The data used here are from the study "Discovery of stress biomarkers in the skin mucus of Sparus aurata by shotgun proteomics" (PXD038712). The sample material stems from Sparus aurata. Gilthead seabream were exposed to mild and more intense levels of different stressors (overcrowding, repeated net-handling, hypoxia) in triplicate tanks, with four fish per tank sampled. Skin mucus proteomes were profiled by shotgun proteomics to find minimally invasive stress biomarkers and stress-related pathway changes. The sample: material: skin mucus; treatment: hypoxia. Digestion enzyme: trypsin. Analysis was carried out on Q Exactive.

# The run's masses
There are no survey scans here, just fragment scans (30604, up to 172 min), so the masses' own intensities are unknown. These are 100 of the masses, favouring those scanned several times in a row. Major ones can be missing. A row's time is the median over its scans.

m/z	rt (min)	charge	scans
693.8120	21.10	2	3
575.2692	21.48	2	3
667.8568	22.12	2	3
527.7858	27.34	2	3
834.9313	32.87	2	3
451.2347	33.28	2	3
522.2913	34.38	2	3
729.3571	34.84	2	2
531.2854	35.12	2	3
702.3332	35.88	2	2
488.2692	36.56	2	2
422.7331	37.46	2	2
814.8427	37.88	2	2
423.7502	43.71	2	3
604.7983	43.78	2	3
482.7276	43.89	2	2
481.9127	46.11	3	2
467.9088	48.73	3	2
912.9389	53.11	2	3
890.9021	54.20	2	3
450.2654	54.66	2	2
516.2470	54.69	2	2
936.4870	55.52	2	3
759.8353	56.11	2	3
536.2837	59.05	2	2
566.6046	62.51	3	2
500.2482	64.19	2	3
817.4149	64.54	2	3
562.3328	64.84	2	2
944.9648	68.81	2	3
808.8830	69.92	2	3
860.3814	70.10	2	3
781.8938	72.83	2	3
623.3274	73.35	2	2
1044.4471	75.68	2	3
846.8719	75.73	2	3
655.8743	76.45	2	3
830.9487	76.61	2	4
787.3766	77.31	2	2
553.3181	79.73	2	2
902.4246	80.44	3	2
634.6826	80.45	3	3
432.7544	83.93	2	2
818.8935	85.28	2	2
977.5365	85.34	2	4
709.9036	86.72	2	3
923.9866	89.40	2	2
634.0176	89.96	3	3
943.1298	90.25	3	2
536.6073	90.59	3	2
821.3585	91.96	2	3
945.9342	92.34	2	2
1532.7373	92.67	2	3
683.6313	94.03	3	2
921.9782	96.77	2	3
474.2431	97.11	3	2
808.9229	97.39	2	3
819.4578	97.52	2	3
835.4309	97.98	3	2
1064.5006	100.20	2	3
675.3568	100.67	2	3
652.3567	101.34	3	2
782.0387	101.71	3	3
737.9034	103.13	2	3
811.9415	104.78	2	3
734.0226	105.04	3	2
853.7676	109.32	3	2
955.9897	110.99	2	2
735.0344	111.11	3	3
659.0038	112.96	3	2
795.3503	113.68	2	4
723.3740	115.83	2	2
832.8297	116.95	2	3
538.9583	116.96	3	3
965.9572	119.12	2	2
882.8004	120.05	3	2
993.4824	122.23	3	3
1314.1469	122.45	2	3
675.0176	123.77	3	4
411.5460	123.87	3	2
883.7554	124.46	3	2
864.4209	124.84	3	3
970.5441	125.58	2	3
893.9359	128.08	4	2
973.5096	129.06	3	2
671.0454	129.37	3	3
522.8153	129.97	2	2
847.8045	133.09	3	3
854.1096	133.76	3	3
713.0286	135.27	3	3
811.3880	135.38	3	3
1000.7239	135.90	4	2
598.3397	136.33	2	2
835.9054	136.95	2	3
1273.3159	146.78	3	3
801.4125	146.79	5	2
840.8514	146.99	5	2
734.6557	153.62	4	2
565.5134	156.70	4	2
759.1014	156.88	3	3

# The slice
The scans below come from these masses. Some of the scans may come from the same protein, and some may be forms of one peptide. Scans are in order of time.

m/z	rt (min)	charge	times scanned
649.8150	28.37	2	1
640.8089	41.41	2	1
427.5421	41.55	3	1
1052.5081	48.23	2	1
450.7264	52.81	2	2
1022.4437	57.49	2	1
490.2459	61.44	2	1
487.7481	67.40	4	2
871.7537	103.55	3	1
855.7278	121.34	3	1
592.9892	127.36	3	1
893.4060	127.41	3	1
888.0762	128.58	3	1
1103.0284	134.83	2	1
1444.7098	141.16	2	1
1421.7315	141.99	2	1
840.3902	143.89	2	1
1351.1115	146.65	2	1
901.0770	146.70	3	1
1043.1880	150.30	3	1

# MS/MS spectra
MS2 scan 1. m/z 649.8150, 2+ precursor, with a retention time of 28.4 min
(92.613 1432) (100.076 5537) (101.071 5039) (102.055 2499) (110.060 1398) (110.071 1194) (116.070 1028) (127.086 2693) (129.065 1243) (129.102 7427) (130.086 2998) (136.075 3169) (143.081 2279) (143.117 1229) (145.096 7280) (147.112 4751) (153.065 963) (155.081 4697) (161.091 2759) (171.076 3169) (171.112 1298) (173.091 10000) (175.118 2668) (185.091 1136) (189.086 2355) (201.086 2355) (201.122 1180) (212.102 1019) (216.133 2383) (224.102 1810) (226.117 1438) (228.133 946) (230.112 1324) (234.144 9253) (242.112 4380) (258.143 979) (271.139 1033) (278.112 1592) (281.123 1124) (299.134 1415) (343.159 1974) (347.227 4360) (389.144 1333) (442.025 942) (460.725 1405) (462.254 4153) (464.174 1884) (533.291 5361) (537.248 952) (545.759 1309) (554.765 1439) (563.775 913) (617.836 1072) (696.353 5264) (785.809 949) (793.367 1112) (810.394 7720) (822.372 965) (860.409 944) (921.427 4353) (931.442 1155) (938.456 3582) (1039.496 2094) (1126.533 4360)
Rank 1: ATSTQNYADISK
How sure: 99%
Not ruled out: none close
Peak labels: 147.11 is y1; 234.14 is y2; 347.23 is y3; 462.25 is y4; 533.29 is y5; 696.35 is y6; 810.39 is y7; 938.46 is y8; 1039.50 is y9; 1126.53 is y10; 563.78 is y10^2+; 173.09 is b2; 129.10 is y1-H2O; 130.09 is y1-NH3; 216.13 is y2-H2O; 793.37 is y7-NH3; 921.43 is y8-NH3; 460.73 is y8-H2O^2+; 554.77 is y10-H2O^2+; 155.08 is b2-H2O; 242.11 is b3-H2O; 343.16 is b4-H2O; 145.10 is a2; 161.09 is internal-TS-CO; 171.08 is internal-TS-H2O; 189.09 is internal-TS; 201.12 is internal-IS; 212.10 is internal-TQ-H2O; 230.11 is internal-TQ; 278.11 is internal-NY; 464.17 is internal-NYAD; 101.07 is imm(Q); 136.08 is imm(Y)

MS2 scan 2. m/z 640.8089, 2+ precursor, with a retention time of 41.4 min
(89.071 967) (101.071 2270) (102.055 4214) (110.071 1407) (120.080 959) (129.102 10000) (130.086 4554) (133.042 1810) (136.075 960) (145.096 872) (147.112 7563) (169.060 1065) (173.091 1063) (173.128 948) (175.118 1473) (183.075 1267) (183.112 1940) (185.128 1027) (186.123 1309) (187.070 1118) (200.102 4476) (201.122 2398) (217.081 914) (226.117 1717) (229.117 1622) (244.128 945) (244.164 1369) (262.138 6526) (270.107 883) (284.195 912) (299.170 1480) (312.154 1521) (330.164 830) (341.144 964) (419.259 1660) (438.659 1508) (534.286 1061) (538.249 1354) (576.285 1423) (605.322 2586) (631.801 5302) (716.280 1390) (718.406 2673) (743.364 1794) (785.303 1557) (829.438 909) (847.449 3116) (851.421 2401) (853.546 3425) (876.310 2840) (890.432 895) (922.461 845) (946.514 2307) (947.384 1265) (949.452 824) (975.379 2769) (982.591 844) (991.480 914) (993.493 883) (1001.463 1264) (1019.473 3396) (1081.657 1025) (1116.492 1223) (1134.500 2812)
Rank 1: EGTALRDFEDK
How sure: 99%
Not ruled out: none close
Peak labels: 147.11 is y1; 262.14 is y2; 538.25 is y4; 922.46 is y7; 993.49 is y8; 576.29 is y10^2+; 187.07 is b2; 743.36 is b7; 890.43 is b8; 1019.47 is b9; 1134.50 is b10; 129.10 is y1-H2O; 130.09 is y1-NH3; 244.13 is y2-H2O; 169.06 is b2-H2O; 270.11 is b3-H2O; 341.14 is b4-H2O; 1001.46 is b9-H2O; 1116.49 is b10-H2O; 102.06 is a1; 991.48 is a9; 631.80 is precursor-H2O^2+; 120.08 is imm(F)

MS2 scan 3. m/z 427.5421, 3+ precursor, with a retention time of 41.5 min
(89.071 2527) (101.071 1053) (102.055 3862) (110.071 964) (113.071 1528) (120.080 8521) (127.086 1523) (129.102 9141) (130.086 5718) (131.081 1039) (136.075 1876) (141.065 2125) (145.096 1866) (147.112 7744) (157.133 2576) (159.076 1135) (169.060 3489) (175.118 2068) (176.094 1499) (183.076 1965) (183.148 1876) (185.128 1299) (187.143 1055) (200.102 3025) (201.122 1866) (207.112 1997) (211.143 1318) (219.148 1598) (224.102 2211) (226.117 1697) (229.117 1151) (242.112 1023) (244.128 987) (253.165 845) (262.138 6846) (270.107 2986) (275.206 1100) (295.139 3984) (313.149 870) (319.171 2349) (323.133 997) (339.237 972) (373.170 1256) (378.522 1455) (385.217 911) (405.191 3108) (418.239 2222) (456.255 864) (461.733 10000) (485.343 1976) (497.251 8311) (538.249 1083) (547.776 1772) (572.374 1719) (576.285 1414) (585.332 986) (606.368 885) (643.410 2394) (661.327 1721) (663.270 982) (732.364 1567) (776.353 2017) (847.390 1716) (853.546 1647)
The same neutral mass as scan 2, in a different charge state and at about the same time. The peaks in common include that scan's y1, y2, y4 and y10^2+.
Rank 1: EGTALRDFEDK
How sure: 99%
Not ruled out: none close
Peak labels: 147.11 is y1; 262.14 is y2; 538.25 is y4; 405.19 is y6^2+; 461.73 is y7^2+; 497.25 is y8^2+; 547.78 is y9^2+; 576.29 is y10^2+; 129.10 is y1-H2O; 130.09 is y1-NH3; 244.13 is y2-H2O; 373.17 is y3-H2O; 169.06 is b2-H2O; 270.11 is b3-H2O; 102.06 is a1; 159.08 is a2; 157.13 is internal-AL-CO; 185.13 is internal-AL; 385.22 is internal-LRD; 456.26 is internal-ALRD; 120.08 is imm(F)

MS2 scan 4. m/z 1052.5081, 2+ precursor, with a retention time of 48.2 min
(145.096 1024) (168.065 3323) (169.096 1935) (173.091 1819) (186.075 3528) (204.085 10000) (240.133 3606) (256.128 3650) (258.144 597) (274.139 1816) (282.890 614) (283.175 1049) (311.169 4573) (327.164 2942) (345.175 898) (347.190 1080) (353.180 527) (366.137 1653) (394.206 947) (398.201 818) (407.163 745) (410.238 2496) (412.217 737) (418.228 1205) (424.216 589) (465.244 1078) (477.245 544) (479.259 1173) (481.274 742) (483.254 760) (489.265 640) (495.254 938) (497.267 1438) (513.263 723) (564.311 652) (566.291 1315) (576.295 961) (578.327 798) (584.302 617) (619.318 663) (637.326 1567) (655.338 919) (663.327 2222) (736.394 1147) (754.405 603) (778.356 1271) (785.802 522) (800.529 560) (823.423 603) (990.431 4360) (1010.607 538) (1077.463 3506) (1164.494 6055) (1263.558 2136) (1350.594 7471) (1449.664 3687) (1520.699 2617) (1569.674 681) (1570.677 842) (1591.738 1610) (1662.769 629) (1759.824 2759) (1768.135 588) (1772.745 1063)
Rank 1: TATAPAAAVSVSSPDDSSAAAEK
How sure: 99%
Not ruled out: none close
Peak labels: 347.19 is y3; 418.23 is y4; 489.27 is y5; 576.30 is y6; 663.33 is y7; 778.36 is y8; 990.43 is y10; 1077.46 is y11; 1164.49 is y12; 1263.56 is y13; 1350.59 is y14; 1449.66 is y15; 1520.70 is y16; 1591.74 is y17; 1662.77 is y18; 1759.82 is y19; 173.09 is b2; 274.14 is b3; 345.18 is b4; 513.26 is b6; 584.30 is b7; 655.34 is b8; 754.41 is b9; 258.14 is y2-H2O; 256.13 is b3-H2O; 327.16 is b4-H2O; 424.22 is b5-H2O; 495.25 is b6-H2O; 566.29 is b7-H2O; 637.33 is b8-H2O; 736.39 is b9-H2O; 823.42 is b10-H2O; 145.10 is a2; 169.10 is internal-AP; 240.13 is internal-APA; 311.17 is internal-APAA; 410.24 is internal-PAAAV; 497.27 is internal-PAAAVS

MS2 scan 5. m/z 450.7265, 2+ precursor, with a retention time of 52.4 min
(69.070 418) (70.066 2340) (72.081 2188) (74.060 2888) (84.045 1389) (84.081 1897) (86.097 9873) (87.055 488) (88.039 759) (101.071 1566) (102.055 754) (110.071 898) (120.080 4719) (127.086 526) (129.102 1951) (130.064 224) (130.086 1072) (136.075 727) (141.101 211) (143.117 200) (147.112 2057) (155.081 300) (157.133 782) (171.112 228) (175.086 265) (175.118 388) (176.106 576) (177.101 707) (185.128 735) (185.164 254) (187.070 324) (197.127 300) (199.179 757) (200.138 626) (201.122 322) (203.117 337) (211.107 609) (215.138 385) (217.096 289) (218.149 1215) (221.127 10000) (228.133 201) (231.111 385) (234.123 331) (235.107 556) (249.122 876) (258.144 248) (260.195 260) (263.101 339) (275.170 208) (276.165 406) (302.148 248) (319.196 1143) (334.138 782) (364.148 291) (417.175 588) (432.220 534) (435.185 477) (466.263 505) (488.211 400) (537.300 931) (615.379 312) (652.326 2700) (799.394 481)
Rank 1: TFDAFTAK
How sure: 99%
Not ruled out: none close
Peak labels: 147.11 is y1; 218.15 is y2; 319.20 is y3; 466.26 is y4; 537.30 is y5; 652.33 is y6; 799.39 is y7; 249.12 is b2; 364.15 is b3; 435.19 is b4; 129.10 is y1-H2O; 130.09 is y1-NH3; 200.14 is y2-H2O; 201.12 is y2-NH3; 231.11 is b2-H2O; 417.18 is b4-H2O; 74.06 is a1; 221.13 is a2; 187.07 is internal-DA; 235.11 is internal-FD-CO; 263.10 is internal-FD; 334.14 is internal-FDA; 84.08 is imm(K-NH3); 88.04 is imm(D); 120.08 is imm(F)

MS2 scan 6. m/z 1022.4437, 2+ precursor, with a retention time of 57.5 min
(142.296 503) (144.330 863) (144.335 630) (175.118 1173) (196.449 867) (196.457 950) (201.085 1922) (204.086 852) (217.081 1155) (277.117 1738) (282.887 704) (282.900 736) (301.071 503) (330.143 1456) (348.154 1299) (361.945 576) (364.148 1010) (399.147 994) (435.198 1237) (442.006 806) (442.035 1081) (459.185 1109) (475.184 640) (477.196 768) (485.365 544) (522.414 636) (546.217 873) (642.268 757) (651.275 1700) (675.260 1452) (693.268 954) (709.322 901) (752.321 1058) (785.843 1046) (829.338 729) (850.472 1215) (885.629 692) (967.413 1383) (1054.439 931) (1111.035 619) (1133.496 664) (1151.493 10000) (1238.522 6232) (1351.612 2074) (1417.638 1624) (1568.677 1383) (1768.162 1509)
Rank 1: EAFESELSPSSQTSEC(+57.02)QK
How sure: 99%
Not ruled out: none close
Peak labels: 435.20 is y3; 651.28 is y5; 752.32 is y6; 967.41 is y8; 1054.44 is y9; 1151.49 is y10; 1238.52 is y11; 1351.61 is y12; 201.09 is b2; 348.15 is b3; 477.20 is b4; 693.27 is b6; 1133.50 is y10-H2O; 330.14 is b3-H2O; 459.19 is b4-H2O; 546.22 is b5-H2O; 675.26 is b6-H2O; 217.08 is internal-ES; 277.12 is internal-FE; 364.15 is internal-FES

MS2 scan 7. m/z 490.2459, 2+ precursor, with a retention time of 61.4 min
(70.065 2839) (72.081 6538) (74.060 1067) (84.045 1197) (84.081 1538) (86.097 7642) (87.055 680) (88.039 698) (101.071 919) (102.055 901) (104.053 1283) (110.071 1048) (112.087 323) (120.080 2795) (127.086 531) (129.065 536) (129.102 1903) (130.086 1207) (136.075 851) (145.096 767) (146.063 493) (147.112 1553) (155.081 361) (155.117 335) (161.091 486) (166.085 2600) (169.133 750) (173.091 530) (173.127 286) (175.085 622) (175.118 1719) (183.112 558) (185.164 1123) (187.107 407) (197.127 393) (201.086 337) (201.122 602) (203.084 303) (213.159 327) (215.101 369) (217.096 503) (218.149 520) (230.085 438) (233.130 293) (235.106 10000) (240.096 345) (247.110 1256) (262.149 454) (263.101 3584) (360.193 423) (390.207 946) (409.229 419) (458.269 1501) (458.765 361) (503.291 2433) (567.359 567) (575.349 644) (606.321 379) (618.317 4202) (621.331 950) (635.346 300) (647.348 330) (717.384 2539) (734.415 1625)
Rank 1: DFVDIQSR
How sure: 99%
Not ruled out: none close
Peak labels: 175.12 is y1; 262.15 is y2; 390.21 is y3; 503.29 is y4; 618.32 is y5; 717.38 is y6; 263.10 is b2; 88.04 is a1; 235.11 is a2; 187.11 is internal-VD-CO; 215.10 is internal-VD; 72.08 is imm(V); 84.05 is imm(Q-NH3); 86.10 is imm(L/I); 101.07 is imm(Q); 112.09 is imm(R-NH3); 120.08 is imm(F)

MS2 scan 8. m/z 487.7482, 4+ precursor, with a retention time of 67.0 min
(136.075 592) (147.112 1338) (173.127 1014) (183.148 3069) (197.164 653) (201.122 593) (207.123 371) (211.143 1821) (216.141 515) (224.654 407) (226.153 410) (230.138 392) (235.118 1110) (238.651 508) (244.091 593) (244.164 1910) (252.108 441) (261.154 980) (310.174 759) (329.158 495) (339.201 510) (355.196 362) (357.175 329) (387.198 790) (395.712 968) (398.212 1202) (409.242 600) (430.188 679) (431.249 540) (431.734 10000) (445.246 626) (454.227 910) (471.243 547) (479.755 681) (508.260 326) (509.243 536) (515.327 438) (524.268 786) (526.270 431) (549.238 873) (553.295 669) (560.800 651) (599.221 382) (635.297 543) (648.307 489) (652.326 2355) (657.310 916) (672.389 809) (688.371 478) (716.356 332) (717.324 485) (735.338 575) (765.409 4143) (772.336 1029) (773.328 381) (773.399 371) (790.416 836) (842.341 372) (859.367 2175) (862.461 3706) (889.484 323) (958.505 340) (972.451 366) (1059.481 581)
Rank 1: KLPHAGGEVSLSDMQHNK
How sure: 99%
Not ruled out: none close
Peak labels: 147.11 is y1; 261.15 is y2; 398.21 is y3; 526.27 is y4; 657.31 is y5; 329.16 is y5^2+; 772.34 is y6; 859.37 is y7; 430.19 is y7^2+; 972.45 is y8; 1059.48 is y9; 238.65 is b4^2+; 790.42 is b8; 395.71 is b8^2+; 889.48 is b9; 445.25 is b9^2+; 508.26 is y4-H2O; 509.24 is y4-NH3; 842.34 is y7-NH3; 635.30 is y11-H2O^2+; 230.14 is b4-NH3^2+; 387.20 is b8-NH3^2+; 958.51 is b10-H2O; 479.76 is b10-H2O^2+; 244.09 is internal-GGE; 549.24 is internal-PHAGGE

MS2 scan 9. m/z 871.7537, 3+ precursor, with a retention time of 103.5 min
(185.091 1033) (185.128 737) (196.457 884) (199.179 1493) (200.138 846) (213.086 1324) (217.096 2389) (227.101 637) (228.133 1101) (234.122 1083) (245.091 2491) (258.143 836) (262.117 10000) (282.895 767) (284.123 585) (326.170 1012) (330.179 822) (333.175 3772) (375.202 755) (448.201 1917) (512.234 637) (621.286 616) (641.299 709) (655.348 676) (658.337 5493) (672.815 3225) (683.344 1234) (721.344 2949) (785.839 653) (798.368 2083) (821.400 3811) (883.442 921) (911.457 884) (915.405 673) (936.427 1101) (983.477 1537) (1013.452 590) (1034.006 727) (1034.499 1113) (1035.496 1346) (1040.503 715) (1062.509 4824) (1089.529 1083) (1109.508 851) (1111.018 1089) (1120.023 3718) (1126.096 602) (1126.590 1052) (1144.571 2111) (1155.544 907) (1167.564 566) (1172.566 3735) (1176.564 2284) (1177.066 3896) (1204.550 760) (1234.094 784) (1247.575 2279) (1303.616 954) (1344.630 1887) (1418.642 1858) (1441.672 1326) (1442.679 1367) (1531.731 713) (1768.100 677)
Rank 1: FNLDGTAERPAPPPDVDYPLDGEK
How sure: 99%
Not ruled out: none close
Peak labels: 333.18 is y3; 448.20 is y4; 658.34 is y6; 821.40 is y7; 936.43 is y8; 1035.50 is y9; 1247.58 is y11; 1344.63 is y12; 672.82 is y12^2+; 1441.67 is y13; 721.34 is y13^2+; 883.44 is y16^2+; 983.48 is y18^2+; 1034.01 is y19^2+; 1062.51 is y20^2+; 1120.02 is y21^2+; 1176.56 is y22^2+; 262.12 is b2; 375.20 is b3; 1172.57 is b11; 258.14 is y2-H2O; 1111.02 is y21-H2O^2+; 1167.56 is y22-H2O^2+; 245.09 is b2-NH3; 1155.54 is b11-NH3; 234.12 is a2; 1144.57 is a11; 185.09 is internal-PD-CO; 200.14 is internal-NL-CO; 213.09 is internal-PD; 228.13 is internal-NL; 326.17 is internal-PLD; 512.23 is internal-PLDGE; 621.29 is internal-PPPDVD; 1034.50 is y19^2+ isotope; 1177.07 is y22^2+ isotope; 1442.68 is y13 isotope

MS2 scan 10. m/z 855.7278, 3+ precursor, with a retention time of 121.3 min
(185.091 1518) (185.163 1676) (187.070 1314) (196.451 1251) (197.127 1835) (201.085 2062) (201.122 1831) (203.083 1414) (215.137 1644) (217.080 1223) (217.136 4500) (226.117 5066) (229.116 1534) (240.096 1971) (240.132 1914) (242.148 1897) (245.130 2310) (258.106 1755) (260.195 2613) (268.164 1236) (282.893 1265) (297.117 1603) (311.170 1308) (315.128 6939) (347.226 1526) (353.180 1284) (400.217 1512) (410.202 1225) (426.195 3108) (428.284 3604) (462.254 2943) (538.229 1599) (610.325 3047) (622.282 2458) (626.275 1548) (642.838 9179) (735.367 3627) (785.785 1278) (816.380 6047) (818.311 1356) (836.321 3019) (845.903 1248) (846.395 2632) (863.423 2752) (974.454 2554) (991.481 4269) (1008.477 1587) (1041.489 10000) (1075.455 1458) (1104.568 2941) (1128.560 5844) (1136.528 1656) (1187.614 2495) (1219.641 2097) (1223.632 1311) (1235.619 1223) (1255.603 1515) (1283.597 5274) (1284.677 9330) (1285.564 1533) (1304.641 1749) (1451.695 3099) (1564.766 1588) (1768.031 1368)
Rank 1: MLC(+57.02)GGTSEPAAADAEIQQLC(+57.02)DTVK
How sure: 90%
Not ruled out: none close
Peak labels: 347.23 is y3; 462.25 is y4; 622.28 is y5; 735.37 is y6; 863.42 is y7; 991.48 is y8; 1104.57 is y9; 1304.64 is y11; 245.13 is b2; 836.32 is b8; 1075.46 is b11; 846.40 is y7-NH3; 974.45 is y8-NH3; 818.31 is b8-H2O; 217.14 is a2; 240.13 is internal-PAA; 258.11 is internal-AAD; 311.17 is internal-PAAA; 426.20 is internal-PAAAD

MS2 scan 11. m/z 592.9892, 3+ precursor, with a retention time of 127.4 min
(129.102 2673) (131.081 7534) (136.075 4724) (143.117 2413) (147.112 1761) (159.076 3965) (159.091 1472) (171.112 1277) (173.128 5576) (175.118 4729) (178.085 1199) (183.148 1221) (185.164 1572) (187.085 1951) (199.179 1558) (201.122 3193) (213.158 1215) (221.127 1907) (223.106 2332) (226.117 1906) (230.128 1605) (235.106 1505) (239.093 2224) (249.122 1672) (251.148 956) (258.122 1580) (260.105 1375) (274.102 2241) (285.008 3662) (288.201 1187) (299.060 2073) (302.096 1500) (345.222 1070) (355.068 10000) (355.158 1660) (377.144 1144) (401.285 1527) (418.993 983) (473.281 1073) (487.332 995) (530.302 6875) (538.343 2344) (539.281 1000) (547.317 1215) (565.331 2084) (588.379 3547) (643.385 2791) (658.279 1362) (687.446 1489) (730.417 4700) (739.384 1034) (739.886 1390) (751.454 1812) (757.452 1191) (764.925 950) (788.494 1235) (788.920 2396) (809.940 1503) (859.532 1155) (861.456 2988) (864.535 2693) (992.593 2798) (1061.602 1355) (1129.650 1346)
Rank 1: SADFNLHQLNVHLLR
How sure: 99%
Not ruled out: none close
Peak labels: 175.12 is y1; 288.20 is y2; 401.29 is y3; 538.34 is y4; 751.45 is y6; 864.54 is y7; 992.59 is y8; 1129.65 is y9; 565.33 is y9^2+; 809.94 is y13^2+; 159.08 is b2; 274.10 is b3; 131.08 is a2; 377.14 is internal-DFN
Probably mixed in: AWDEGVMQMSLGQVAR [z=3] - 258.12 is b2; 345.22 is y3; 473.28 is y4; 530.30 is y5; 643.39 is y6; 658.28 is b6; 730.42 is y7; 861.46 is y8

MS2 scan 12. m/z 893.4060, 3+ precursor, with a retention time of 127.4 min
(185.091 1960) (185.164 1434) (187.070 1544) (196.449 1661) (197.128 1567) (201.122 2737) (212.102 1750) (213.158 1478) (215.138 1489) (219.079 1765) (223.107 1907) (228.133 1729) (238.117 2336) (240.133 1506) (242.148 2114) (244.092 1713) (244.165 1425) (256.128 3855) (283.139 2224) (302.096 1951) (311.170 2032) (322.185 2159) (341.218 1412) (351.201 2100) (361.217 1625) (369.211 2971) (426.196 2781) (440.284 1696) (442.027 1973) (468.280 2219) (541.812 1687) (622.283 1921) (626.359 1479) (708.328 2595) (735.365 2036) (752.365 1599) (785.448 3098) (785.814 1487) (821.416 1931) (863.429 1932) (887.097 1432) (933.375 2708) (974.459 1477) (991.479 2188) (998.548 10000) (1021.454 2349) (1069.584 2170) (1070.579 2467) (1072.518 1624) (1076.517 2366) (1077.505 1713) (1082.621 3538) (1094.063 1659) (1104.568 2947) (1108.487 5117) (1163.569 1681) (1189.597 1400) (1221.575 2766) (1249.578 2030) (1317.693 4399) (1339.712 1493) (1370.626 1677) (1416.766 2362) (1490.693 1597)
Against scan 10, this peptide measures about 113.03 Da heavier. Shared peaks include scan 10's y5, y6, y7, y8 and y9.
Rank 1: PM(+15.99)LC(+57.02)GGTSEPAAADAEIQQLC(+57.02)DTVK
How sure: 85%
Not ruled out: other [15%]
Peak labels: 622.28 is y5; 735.37 is y6; 863.43 is y7; 991.48 is y8; 1104.57 is y9; 1490.69 is y13; 974.46 is y8-NH3

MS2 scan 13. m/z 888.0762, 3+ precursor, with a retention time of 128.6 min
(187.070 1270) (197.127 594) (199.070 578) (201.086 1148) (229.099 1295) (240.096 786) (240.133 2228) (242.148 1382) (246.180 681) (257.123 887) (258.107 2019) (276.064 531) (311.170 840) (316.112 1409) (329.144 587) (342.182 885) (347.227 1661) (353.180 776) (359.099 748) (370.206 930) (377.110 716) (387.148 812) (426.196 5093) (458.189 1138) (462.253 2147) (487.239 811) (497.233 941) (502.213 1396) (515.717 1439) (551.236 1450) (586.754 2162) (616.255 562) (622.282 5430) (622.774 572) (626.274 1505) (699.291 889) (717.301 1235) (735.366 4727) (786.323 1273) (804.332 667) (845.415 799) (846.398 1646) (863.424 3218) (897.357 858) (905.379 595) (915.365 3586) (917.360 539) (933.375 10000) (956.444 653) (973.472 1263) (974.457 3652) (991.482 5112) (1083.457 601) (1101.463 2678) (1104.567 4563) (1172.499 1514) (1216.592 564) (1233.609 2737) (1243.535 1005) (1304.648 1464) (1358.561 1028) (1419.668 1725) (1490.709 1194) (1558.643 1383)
Relative to scan 12, the neutral mass is about 15.99 Da lighter. The peaks in common include that scan's y5, y6, y7, y8, y9 and y13.
Rank 1: PMLC(+57.02)GGTSEPAAADAEIQQLC(+57.02)DTVK
How sure: 99%
Not ruled out: none close
Peak labels: 246.18 is y2; 347.23 is y3; 462.25 is y4; 622.28 is y5; 735.37 is y6; 863.42 is y7; 991.48 is y8; 1104.57 is y9; 1233.61 is y10; 1304.65 is y11; 1419.67 is y12; 1490.71 is y13; 229.10 is b2; 342.18 is b3; 502.21 is b4; 616.26 is b6; 717.30 is b7; 804.33 is b8; 933.38 is b9; 1101.46 is b11; 1172.50 is b12; 1243.54 is b13; 1358.56 is b14; 1558.64 is b16; 845.42 is y7-H2O; 846.40 is y7-NH3; 974.46 is y8-NH3; 487.24 is y8-H2O^2+; 699.29 is b7-H2O; 786.32 is b8-H2O; 915.37 is b9-H2O; 1083.46 is b11-H2O; 905.38 is a9; 187.07 is internal-AD; 201.09 is internal-AE; 240.13 is internal-PAA; 242.15 is internal-IQ; 257.12 is internal-QQ; 258.11 is internal-AAD; 276.06 is internal-C(+57.02)D; 311.17 is internal-PAAA; 316.11 is internal-DAE; 329.14 is internal-AAAD; 359.10 is internal-C(+57.02)DT-H2O; 370.21 is internal-IQQ; 377.11 is internal-C(+57.02)DT; 387.15 is internal-ADAE; 426.20 is internal-PAAAD; 497.23 is internal-PAAADA

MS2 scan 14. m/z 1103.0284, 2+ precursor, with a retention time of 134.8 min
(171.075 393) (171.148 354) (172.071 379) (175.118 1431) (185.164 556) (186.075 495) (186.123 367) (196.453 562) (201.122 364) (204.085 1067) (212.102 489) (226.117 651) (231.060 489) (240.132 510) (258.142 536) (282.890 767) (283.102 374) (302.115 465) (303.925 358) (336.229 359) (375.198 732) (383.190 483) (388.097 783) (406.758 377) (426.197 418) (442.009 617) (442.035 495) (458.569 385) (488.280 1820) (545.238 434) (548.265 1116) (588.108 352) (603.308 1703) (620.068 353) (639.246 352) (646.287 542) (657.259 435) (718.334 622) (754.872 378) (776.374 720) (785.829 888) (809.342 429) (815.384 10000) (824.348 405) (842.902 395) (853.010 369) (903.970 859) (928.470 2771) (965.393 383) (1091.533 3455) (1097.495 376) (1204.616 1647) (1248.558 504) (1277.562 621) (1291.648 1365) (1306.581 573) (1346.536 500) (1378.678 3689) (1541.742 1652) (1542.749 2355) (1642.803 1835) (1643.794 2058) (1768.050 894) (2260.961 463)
Rank 1: GSLSSMTYSSLYIPDDIAER
How sure: 90%
Not ruled out: none close
Peak labels: 175.12 is y1; 375.20 is y3; 488.28 is y4; 603.31 is y5; 718.33 is y6; 815.38 is y7; 928.47 is y8; 1091.53 is y9; 1204.62 is y10; 1291.65 is y11; 1378.68 is y12; 1541.74 is y13; 1642.80 is y14; 258.14 is b3; 1277.56 is b12; 240.13 is b3-H2O; 545.24 is b6-H2O; 646.29 is b7-H2O; 809.34 is b8-H2O; 201.12 is internal-SL; 231.06 is internal-DD; 1542.75 is y13 isotope; 1643.79 is y14 isotope

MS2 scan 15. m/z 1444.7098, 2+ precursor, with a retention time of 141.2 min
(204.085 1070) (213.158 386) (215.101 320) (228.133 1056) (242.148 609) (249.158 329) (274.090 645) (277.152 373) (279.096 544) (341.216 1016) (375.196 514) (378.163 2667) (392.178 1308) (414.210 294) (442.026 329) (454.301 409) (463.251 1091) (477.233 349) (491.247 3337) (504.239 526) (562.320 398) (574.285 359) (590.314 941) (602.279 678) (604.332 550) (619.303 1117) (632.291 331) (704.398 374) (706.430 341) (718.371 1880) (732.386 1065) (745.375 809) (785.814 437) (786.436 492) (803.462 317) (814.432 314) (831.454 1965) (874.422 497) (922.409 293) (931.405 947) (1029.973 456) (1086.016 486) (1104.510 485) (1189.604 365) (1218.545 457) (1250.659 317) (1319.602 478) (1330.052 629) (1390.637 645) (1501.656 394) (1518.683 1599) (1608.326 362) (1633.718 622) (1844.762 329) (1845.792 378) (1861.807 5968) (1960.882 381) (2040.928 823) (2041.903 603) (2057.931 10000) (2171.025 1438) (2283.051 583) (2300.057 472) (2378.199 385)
Rank 1: VDYIVQLPVPMDQATNTEELQEAER
How sure: 99%
Not ruled out: none close
Peak labels: 375.20 is y3; 504.24 is y4; 632.29 is y5; 745.38 is y6; 874.42 is y7; 1104.51 is y9; 1218.55 is y10; 1319.60 is y11; 1390.64 is y12; 1518.68 is y13; 1633.72 is y14; 1861.81 is y16; 931.41 is y16^2+; 1960.88 is y17; 2057.93 is y18; 2171.03 is y19; 1086.02 is y19^2+; 215.10 is b2; 378.16 is b3; 491.25 is b4; 590.31 is b5; 718.37 is b6; 831.45 is b7; 1501.66 is y13-NH3; 922.41 is y16-H2O^2+; 814.43 is b7-NH3; 463.25 is a4; 562.32 is a5; 803.46 is a7; 213.16 is internal-IV; 228.13 is internal-VQ; 242.15 is internal-QL; 249.16 is internal-YI-CO; 277.15 is internal-YI; 279.10 is internal-DY; 341.22 is internal-IVQ; 392.18 is internal-DYI; 454.30 is internal-IVQL

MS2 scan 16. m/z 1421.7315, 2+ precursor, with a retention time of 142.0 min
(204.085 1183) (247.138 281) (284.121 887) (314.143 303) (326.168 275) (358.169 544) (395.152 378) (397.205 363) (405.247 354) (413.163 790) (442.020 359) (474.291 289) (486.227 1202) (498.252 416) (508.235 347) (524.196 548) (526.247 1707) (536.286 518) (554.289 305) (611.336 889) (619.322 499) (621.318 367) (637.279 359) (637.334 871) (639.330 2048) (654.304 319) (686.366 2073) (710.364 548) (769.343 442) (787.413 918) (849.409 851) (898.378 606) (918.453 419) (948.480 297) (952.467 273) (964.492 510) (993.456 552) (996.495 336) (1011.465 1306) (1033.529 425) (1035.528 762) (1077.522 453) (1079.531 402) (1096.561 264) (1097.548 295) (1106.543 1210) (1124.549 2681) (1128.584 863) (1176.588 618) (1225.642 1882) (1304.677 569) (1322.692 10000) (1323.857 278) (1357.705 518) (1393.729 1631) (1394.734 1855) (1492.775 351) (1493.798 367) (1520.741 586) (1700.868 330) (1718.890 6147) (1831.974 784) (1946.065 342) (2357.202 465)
Rank 1: ATGQQPGEELLPEVAPPPLMTPDVEVK
How sure: 99%
Not ruled out: none close
Peak labels: 474.29 is y4; 686.37 is y6; 787.41 is y7; 918.45 is y8; 1128.58 is y10; 1225.64 is y11; 1322.69 is y12; 1393.73 is y13; 1718.89 is y16; 1831.97 is y17; 2357.20 is y22; 358.17 is b4; 486.23 is b5; 769.34 is b8; 898.38 is b9; 1011.47 is b10; 1124.55 is b11; 1520.74 is b15; 1304.68 is y12-H2O; 1700.87 is y16-H2O; 993.46 is b10-H2O; 1106.54 is b11-H2O; 1096.56 is a11; 284.12 is internal-PGE; 314.14 is internal-GQQ; 326.17 is internal-PEV; 397.21 is internal-PEVA; 405.25 is internal-PPPL; 413.16 is internal-PGEE; 526.25 is internal-PGEEL; 536.29 is internal-PPPLM; 637.33 is internal-PPPLMT; 639.33 is internal-PGEELL; 1394.73 is y13 isotope

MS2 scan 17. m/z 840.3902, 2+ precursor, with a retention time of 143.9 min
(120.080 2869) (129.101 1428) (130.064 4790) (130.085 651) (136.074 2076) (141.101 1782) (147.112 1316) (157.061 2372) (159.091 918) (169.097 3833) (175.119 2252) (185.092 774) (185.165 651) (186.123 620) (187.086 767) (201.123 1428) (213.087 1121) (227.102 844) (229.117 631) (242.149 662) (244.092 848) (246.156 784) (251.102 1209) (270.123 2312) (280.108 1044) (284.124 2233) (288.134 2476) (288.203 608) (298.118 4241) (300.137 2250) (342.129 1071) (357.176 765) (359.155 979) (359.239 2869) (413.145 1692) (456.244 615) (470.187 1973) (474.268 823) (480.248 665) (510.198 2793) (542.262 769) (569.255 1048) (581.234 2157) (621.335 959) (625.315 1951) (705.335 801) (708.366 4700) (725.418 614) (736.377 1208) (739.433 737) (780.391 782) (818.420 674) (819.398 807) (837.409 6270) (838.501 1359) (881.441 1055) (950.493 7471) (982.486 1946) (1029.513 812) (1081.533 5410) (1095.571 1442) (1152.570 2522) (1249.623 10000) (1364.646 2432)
Rank 1: EWDPAMLESFDIAR
How sure: 99%
Not ruled out: none close
Peak labels: 175.12 is y1; 246.16 is y2; 359.24 is y3; 474.27 is y4; 621.34 is y5; 708.37 is y6; 837.41 is y7; 950.49 is y8; 1081.53 is y9; 1152.57 is y10; 1249.62 is y11; 625.32 is y11^2+; 1364.65 is y12; 819.40 is y7-H2O; 298.12 is b2-H2O; 413.15 is b3-H2O; 510.20 is b4-H2O; 581.23 is b5-H2O; 288.13 is a2; 141.10 is internal-PA-CO; 169.10 is internal-PA; 185.09 is internal-DP-CO; 201.12 is internal-DI-CO; 213.09 is internal-DP; 229.12 is internal-DI; 284.12 is internal-DPA; 300.14 is internal-PAM; 542.26 is internal-PAMLE; 120.08 is imm(F); 159.09 is imm(W)

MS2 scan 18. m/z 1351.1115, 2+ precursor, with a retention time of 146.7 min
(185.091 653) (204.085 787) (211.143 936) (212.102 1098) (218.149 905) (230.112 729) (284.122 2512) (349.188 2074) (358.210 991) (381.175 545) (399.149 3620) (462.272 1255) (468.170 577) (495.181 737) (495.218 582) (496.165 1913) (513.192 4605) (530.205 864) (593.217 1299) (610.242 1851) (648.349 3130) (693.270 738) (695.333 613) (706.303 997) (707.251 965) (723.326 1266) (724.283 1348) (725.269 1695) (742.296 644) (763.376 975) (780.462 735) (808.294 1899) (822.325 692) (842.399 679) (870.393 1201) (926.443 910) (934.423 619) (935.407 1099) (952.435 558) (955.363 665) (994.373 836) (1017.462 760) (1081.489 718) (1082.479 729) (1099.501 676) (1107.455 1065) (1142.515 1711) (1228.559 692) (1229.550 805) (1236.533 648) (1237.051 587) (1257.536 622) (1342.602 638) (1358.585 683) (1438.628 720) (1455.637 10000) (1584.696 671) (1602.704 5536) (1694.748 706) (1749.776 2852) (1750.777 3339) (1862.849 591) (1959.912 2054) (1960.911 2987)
Rank 1: QTPADDNPIFFPTDSEYDWLMAK
How sure: 99%
Not ruled out: none close
Peak labels: 218.15 is y2; 349.19 is y3; 462.27 is y4; 648.35 is y5; 763.38 is y6; 926.44 is y7; 1142.52 is y9; 1257.54 is y10; 1358.59 is y11; 1455.64 is y12; 1602.70 is y13; 1749.78 is y14; 1862.85 is y15; 1959.91 is y16; 230.11 is b2; 742.30 is b7; 952.44 is b9; 1099.50 is b10; 1584.70 is y13-H2O; 212.10 is b2-H2O; 381.18 is b4-NH3; 495.22 is b5-H2O; 610.24 is b6-H2O; 724.28 is b7-H2O; 725.27 is b7-NH3; 822.33 is b8-NH3; 934.42 is b9-H2O; 935.41 is b9-NH3; 1081.49 is b10-H2O; 1082.48 is b10-NH3; 1228.56 is b11-H2O; 1229.55 is b11-NH3; 211.14 is internal-PI; 284.12 is internal-PAD; 358.21 is internal-PIF; 399.15 is internal-PADD; 513.19 is internal-PADDN; 530.21 is internal-PTDSE; 693.27 is internal-PTDSEY; 1750.78 is y14 isotope; 1960.91 is y16 isotope

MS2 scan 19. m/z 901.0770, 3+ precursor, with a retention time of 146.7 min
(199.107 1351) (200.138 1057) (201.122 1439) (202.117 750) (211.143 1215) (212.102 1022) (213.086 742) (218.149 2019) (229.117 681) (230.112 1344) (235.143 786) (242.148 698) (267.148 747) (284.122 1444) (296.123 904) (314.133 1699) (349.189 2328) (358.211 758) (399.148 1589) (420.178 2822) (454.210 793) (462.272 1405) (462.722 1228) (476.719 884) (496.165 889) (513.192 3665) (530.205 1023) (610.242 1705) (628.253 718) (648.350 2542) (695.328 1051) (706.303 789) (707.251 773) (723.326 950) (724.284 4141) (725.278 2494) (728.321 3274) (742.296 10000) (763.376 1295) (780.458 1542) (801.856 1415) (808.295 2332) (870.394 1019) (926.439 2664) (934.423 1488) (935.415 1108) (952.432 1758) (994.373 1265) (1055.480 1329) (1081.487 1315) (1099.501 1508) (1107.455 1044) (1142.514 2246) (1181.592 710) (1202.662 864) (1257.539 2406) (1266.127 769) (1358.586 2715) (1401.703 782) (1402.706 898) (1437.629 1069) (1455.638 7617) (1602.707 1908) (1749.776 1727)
Same neutral mass as scan 18, in a different charge state and at about the same time. The peaks in common include scan 18's y6, y7, y9, y10, y11, y12, y13 and y14.
Rank 1: QTPADDNPIFFPTDSEYDWLMAK
How sure: 99%
Not ruled out: none close
Peak labels: 218.15 is y2; 349.19 is y3; 462.27 is y4; 648.35 is y5; 763.38 is y6; 926.44 is y7; 1055.48 is y8; 1142.51 is y9; 1257.54 is y10; 1358.59 is y11; 1455.64 is y12; 728.32 is y12^2+; 1602.71 is y13; 801.86 is y13^2+; 1749.78 is y14; 230.11 is b2; 628.25 is b6; 742.30 is b7; 952.43 is b9; 1099.50 is b10; 200.14 is y2-H2O; 201.12 is y2-NH3; 1437.63 is y12-H2O; 212.10 is b2-H2O; 213.09 is b2-NH3; 610.24 is b6-H2O; 724.28 is b7-H2O; 934.42 is b9-H2O; 1081.49 is b10-H2O; 202.12 is a2; 199.11 is internal-TP; 211.14 is internal-PI; 284.12 is internal-PAD; 296.12 is internal-PTD-H2O; 314.13 is internal-PTD; 358.21 is internal-PIF; 399.15 is internal-PADD; 513.19 is internal-PADDN; 530.21 is internal-PTDSE

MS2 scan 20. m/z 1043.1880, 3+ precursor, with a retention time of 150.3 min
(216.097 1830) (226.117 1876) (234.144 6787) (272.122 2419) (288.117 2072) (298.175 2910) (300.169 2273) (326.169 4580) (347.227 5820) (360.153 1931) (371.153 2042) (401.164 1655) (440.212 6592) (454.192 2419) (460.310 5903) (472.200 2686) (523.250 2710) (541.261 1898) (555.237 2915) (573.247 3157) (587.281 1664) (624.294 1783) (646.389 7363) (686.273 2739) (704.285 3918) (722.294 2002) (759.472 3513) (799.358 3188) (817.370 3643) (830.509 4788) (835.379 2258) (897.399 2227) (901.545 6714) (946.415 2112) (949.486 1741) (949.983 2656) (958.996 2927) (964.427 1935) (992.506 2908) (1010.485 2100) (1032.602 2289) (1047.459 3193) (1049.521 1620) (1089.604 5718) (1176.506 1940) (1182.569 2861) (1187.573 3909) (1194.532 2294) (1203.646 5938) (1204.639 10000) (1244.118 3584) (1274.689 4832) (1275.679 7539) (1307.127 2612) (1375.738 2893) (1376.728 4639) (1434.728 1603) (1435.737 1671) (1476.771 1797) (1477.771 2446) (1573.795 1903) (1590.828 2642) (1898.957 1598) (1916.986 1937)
Rank 1: TTSEATMLETFPDINTTANGMAALWLLSK
How sure: 90%
Not ruled out: none close
Peak labels: 234.14 is y2; 347.23 is y3; 460.31 is y4; 646.39 is y5; 759.47 is y6; 830.51 is y7; 901.55 is y8; 1089.60 is y10; 1203.65 is y11; 1274.69 is y12; 1375.74 is y13; 1476.77 is y14; 1590.83 is y15; 722.29 is b7; 835.38 is b8; 964.43 is b9; 1573.80 is y15-NH3; 1898.96 is y18-NH3; 949.49 is y18-H2O^2+; 949.98 is y18-NH3^2+; 272.12 is b3-H2O; 401.16 is b4-H2O; 472.20 is b5-H2O; 573.25 is b6-H2O; 704.29 is b7-H2O; 817.37 is b8-H2O; 946.42 is b9-H2O; 1047.46 is b10-H2O; 1194.53 is b11-H2O; 216.10 is internal-NT; 288.12 is internal-SEA; 300.17 is internal-LW; 326.17 is internal-PDI; 360.15 is internal-FPD; 440.21 is internal-PDIN; 541.26 is internal-PDINT; 1477.77 is y14 isotope

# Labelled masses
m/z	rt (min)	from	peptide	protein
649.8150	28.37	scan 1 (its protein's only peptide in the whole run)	ATSTQNYADISK	POSTN (rests on one peptide)
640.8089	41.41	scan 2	EGTALRDFEDK	a variant or close relative of Arachidonate 15-lipoxygenase type B (A0A671X1D3)
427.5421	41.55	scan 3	EGTALRDFEDK	a variant or close relative of Arachidonate 15-lipoxygenase type B (A0A671X1D3)
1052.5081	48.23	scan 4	TATAPAAAVSVSSPDDSSAAAEK	PYM1
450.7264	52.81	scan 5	TFDAFTAK	Cystatin-B (A0A671WCN9)
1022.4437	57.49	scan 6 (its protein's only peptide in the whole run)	EAFESELSPSSQTSEC(+57.02)QK	Si:ch211-113e8.9 (A0A671XKZ5) (rests on one peptide)
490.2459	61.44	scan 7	DFVDIQSR	Metalloendopeptidase (A0A671UL10)
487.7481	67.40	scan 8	KLPHAGGEVSLSDMQHNK	Cystatin-B (A0A671WCN9)
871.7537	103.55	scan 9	FNLDGTAERPAPPPDVDYPLDGEK	ACTR10
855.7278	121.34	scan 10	MLC(+57.02)GGTSEPAAADAEIQQLC(+57.02)DTVK	Cystatin-B (A0A671WCN9)
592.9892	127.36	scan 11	SADFNLHQLNVHLLR	a variant or close relative of Arachidonate 15-lipoxygenase type B (A0A671X1D3)
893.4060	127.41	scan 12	PM(+15.99)LC(+57.02)GGTSEPAAADAEIQQLC(+57.02)DTVK	Cystatin-B (A0A671WCN9)
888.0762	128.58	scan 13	PMLC(+57.02)GGTSEPAAADAEIQQLC(+57.02)DTVK	Cystatin-B (A0A671WCN9)
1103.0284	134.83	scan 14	GSLSSMTYSSLYIPDDIAER	Arachidonate 15-lipoxygenase type B (A0A671X1D3)
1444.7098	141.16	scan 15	VDYIVQLPVPMDQATNTEELQEAER	USP5
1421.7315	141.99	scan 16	ATGQQPGEELLPEVAPPPLMTPDVEVK	USP5
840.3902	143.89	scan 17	EWDPAMLESFDIAR	stard14
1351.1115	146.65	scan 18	QTPADDNPIFFPTDSEYDWLMAK	Arachidonate 15-lipoxygenase type B (A0A671X1D3)
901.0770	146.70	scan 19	QTPADDNPIFFPTDSEYDWLMAK	Arachidonate 15-lipoxygenase type B (A0A671X1D3)
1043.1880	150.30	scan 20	TTSEATMLETFPDINTTANGMAALWLLSK	Arachidonate 15-lipoxygenase type B (A0A671X1D3)

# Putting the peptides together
- Scans 2, 3, 11, 14, 18, 19 and 20: 5 peptides of Arachidonate 15-lipoxygenase type B (LOC115591227, A0A671X1D3) or of its close relatives.
- Scans 5, 8, 10, 12 and 13: 4 peptides of Cystatin-B (LOC115570104, A0A671WCN9). These scans cover residues 2-26, 36-43 and 74-91 of its 100 residues.
- Scans 15 and 16: 2 peptides of Ubiquitin carboxyl-terminal hydrolase (USP5, A0A671YFJ7). These scans cover residues 480-504 and 597-623 of its 847 residues.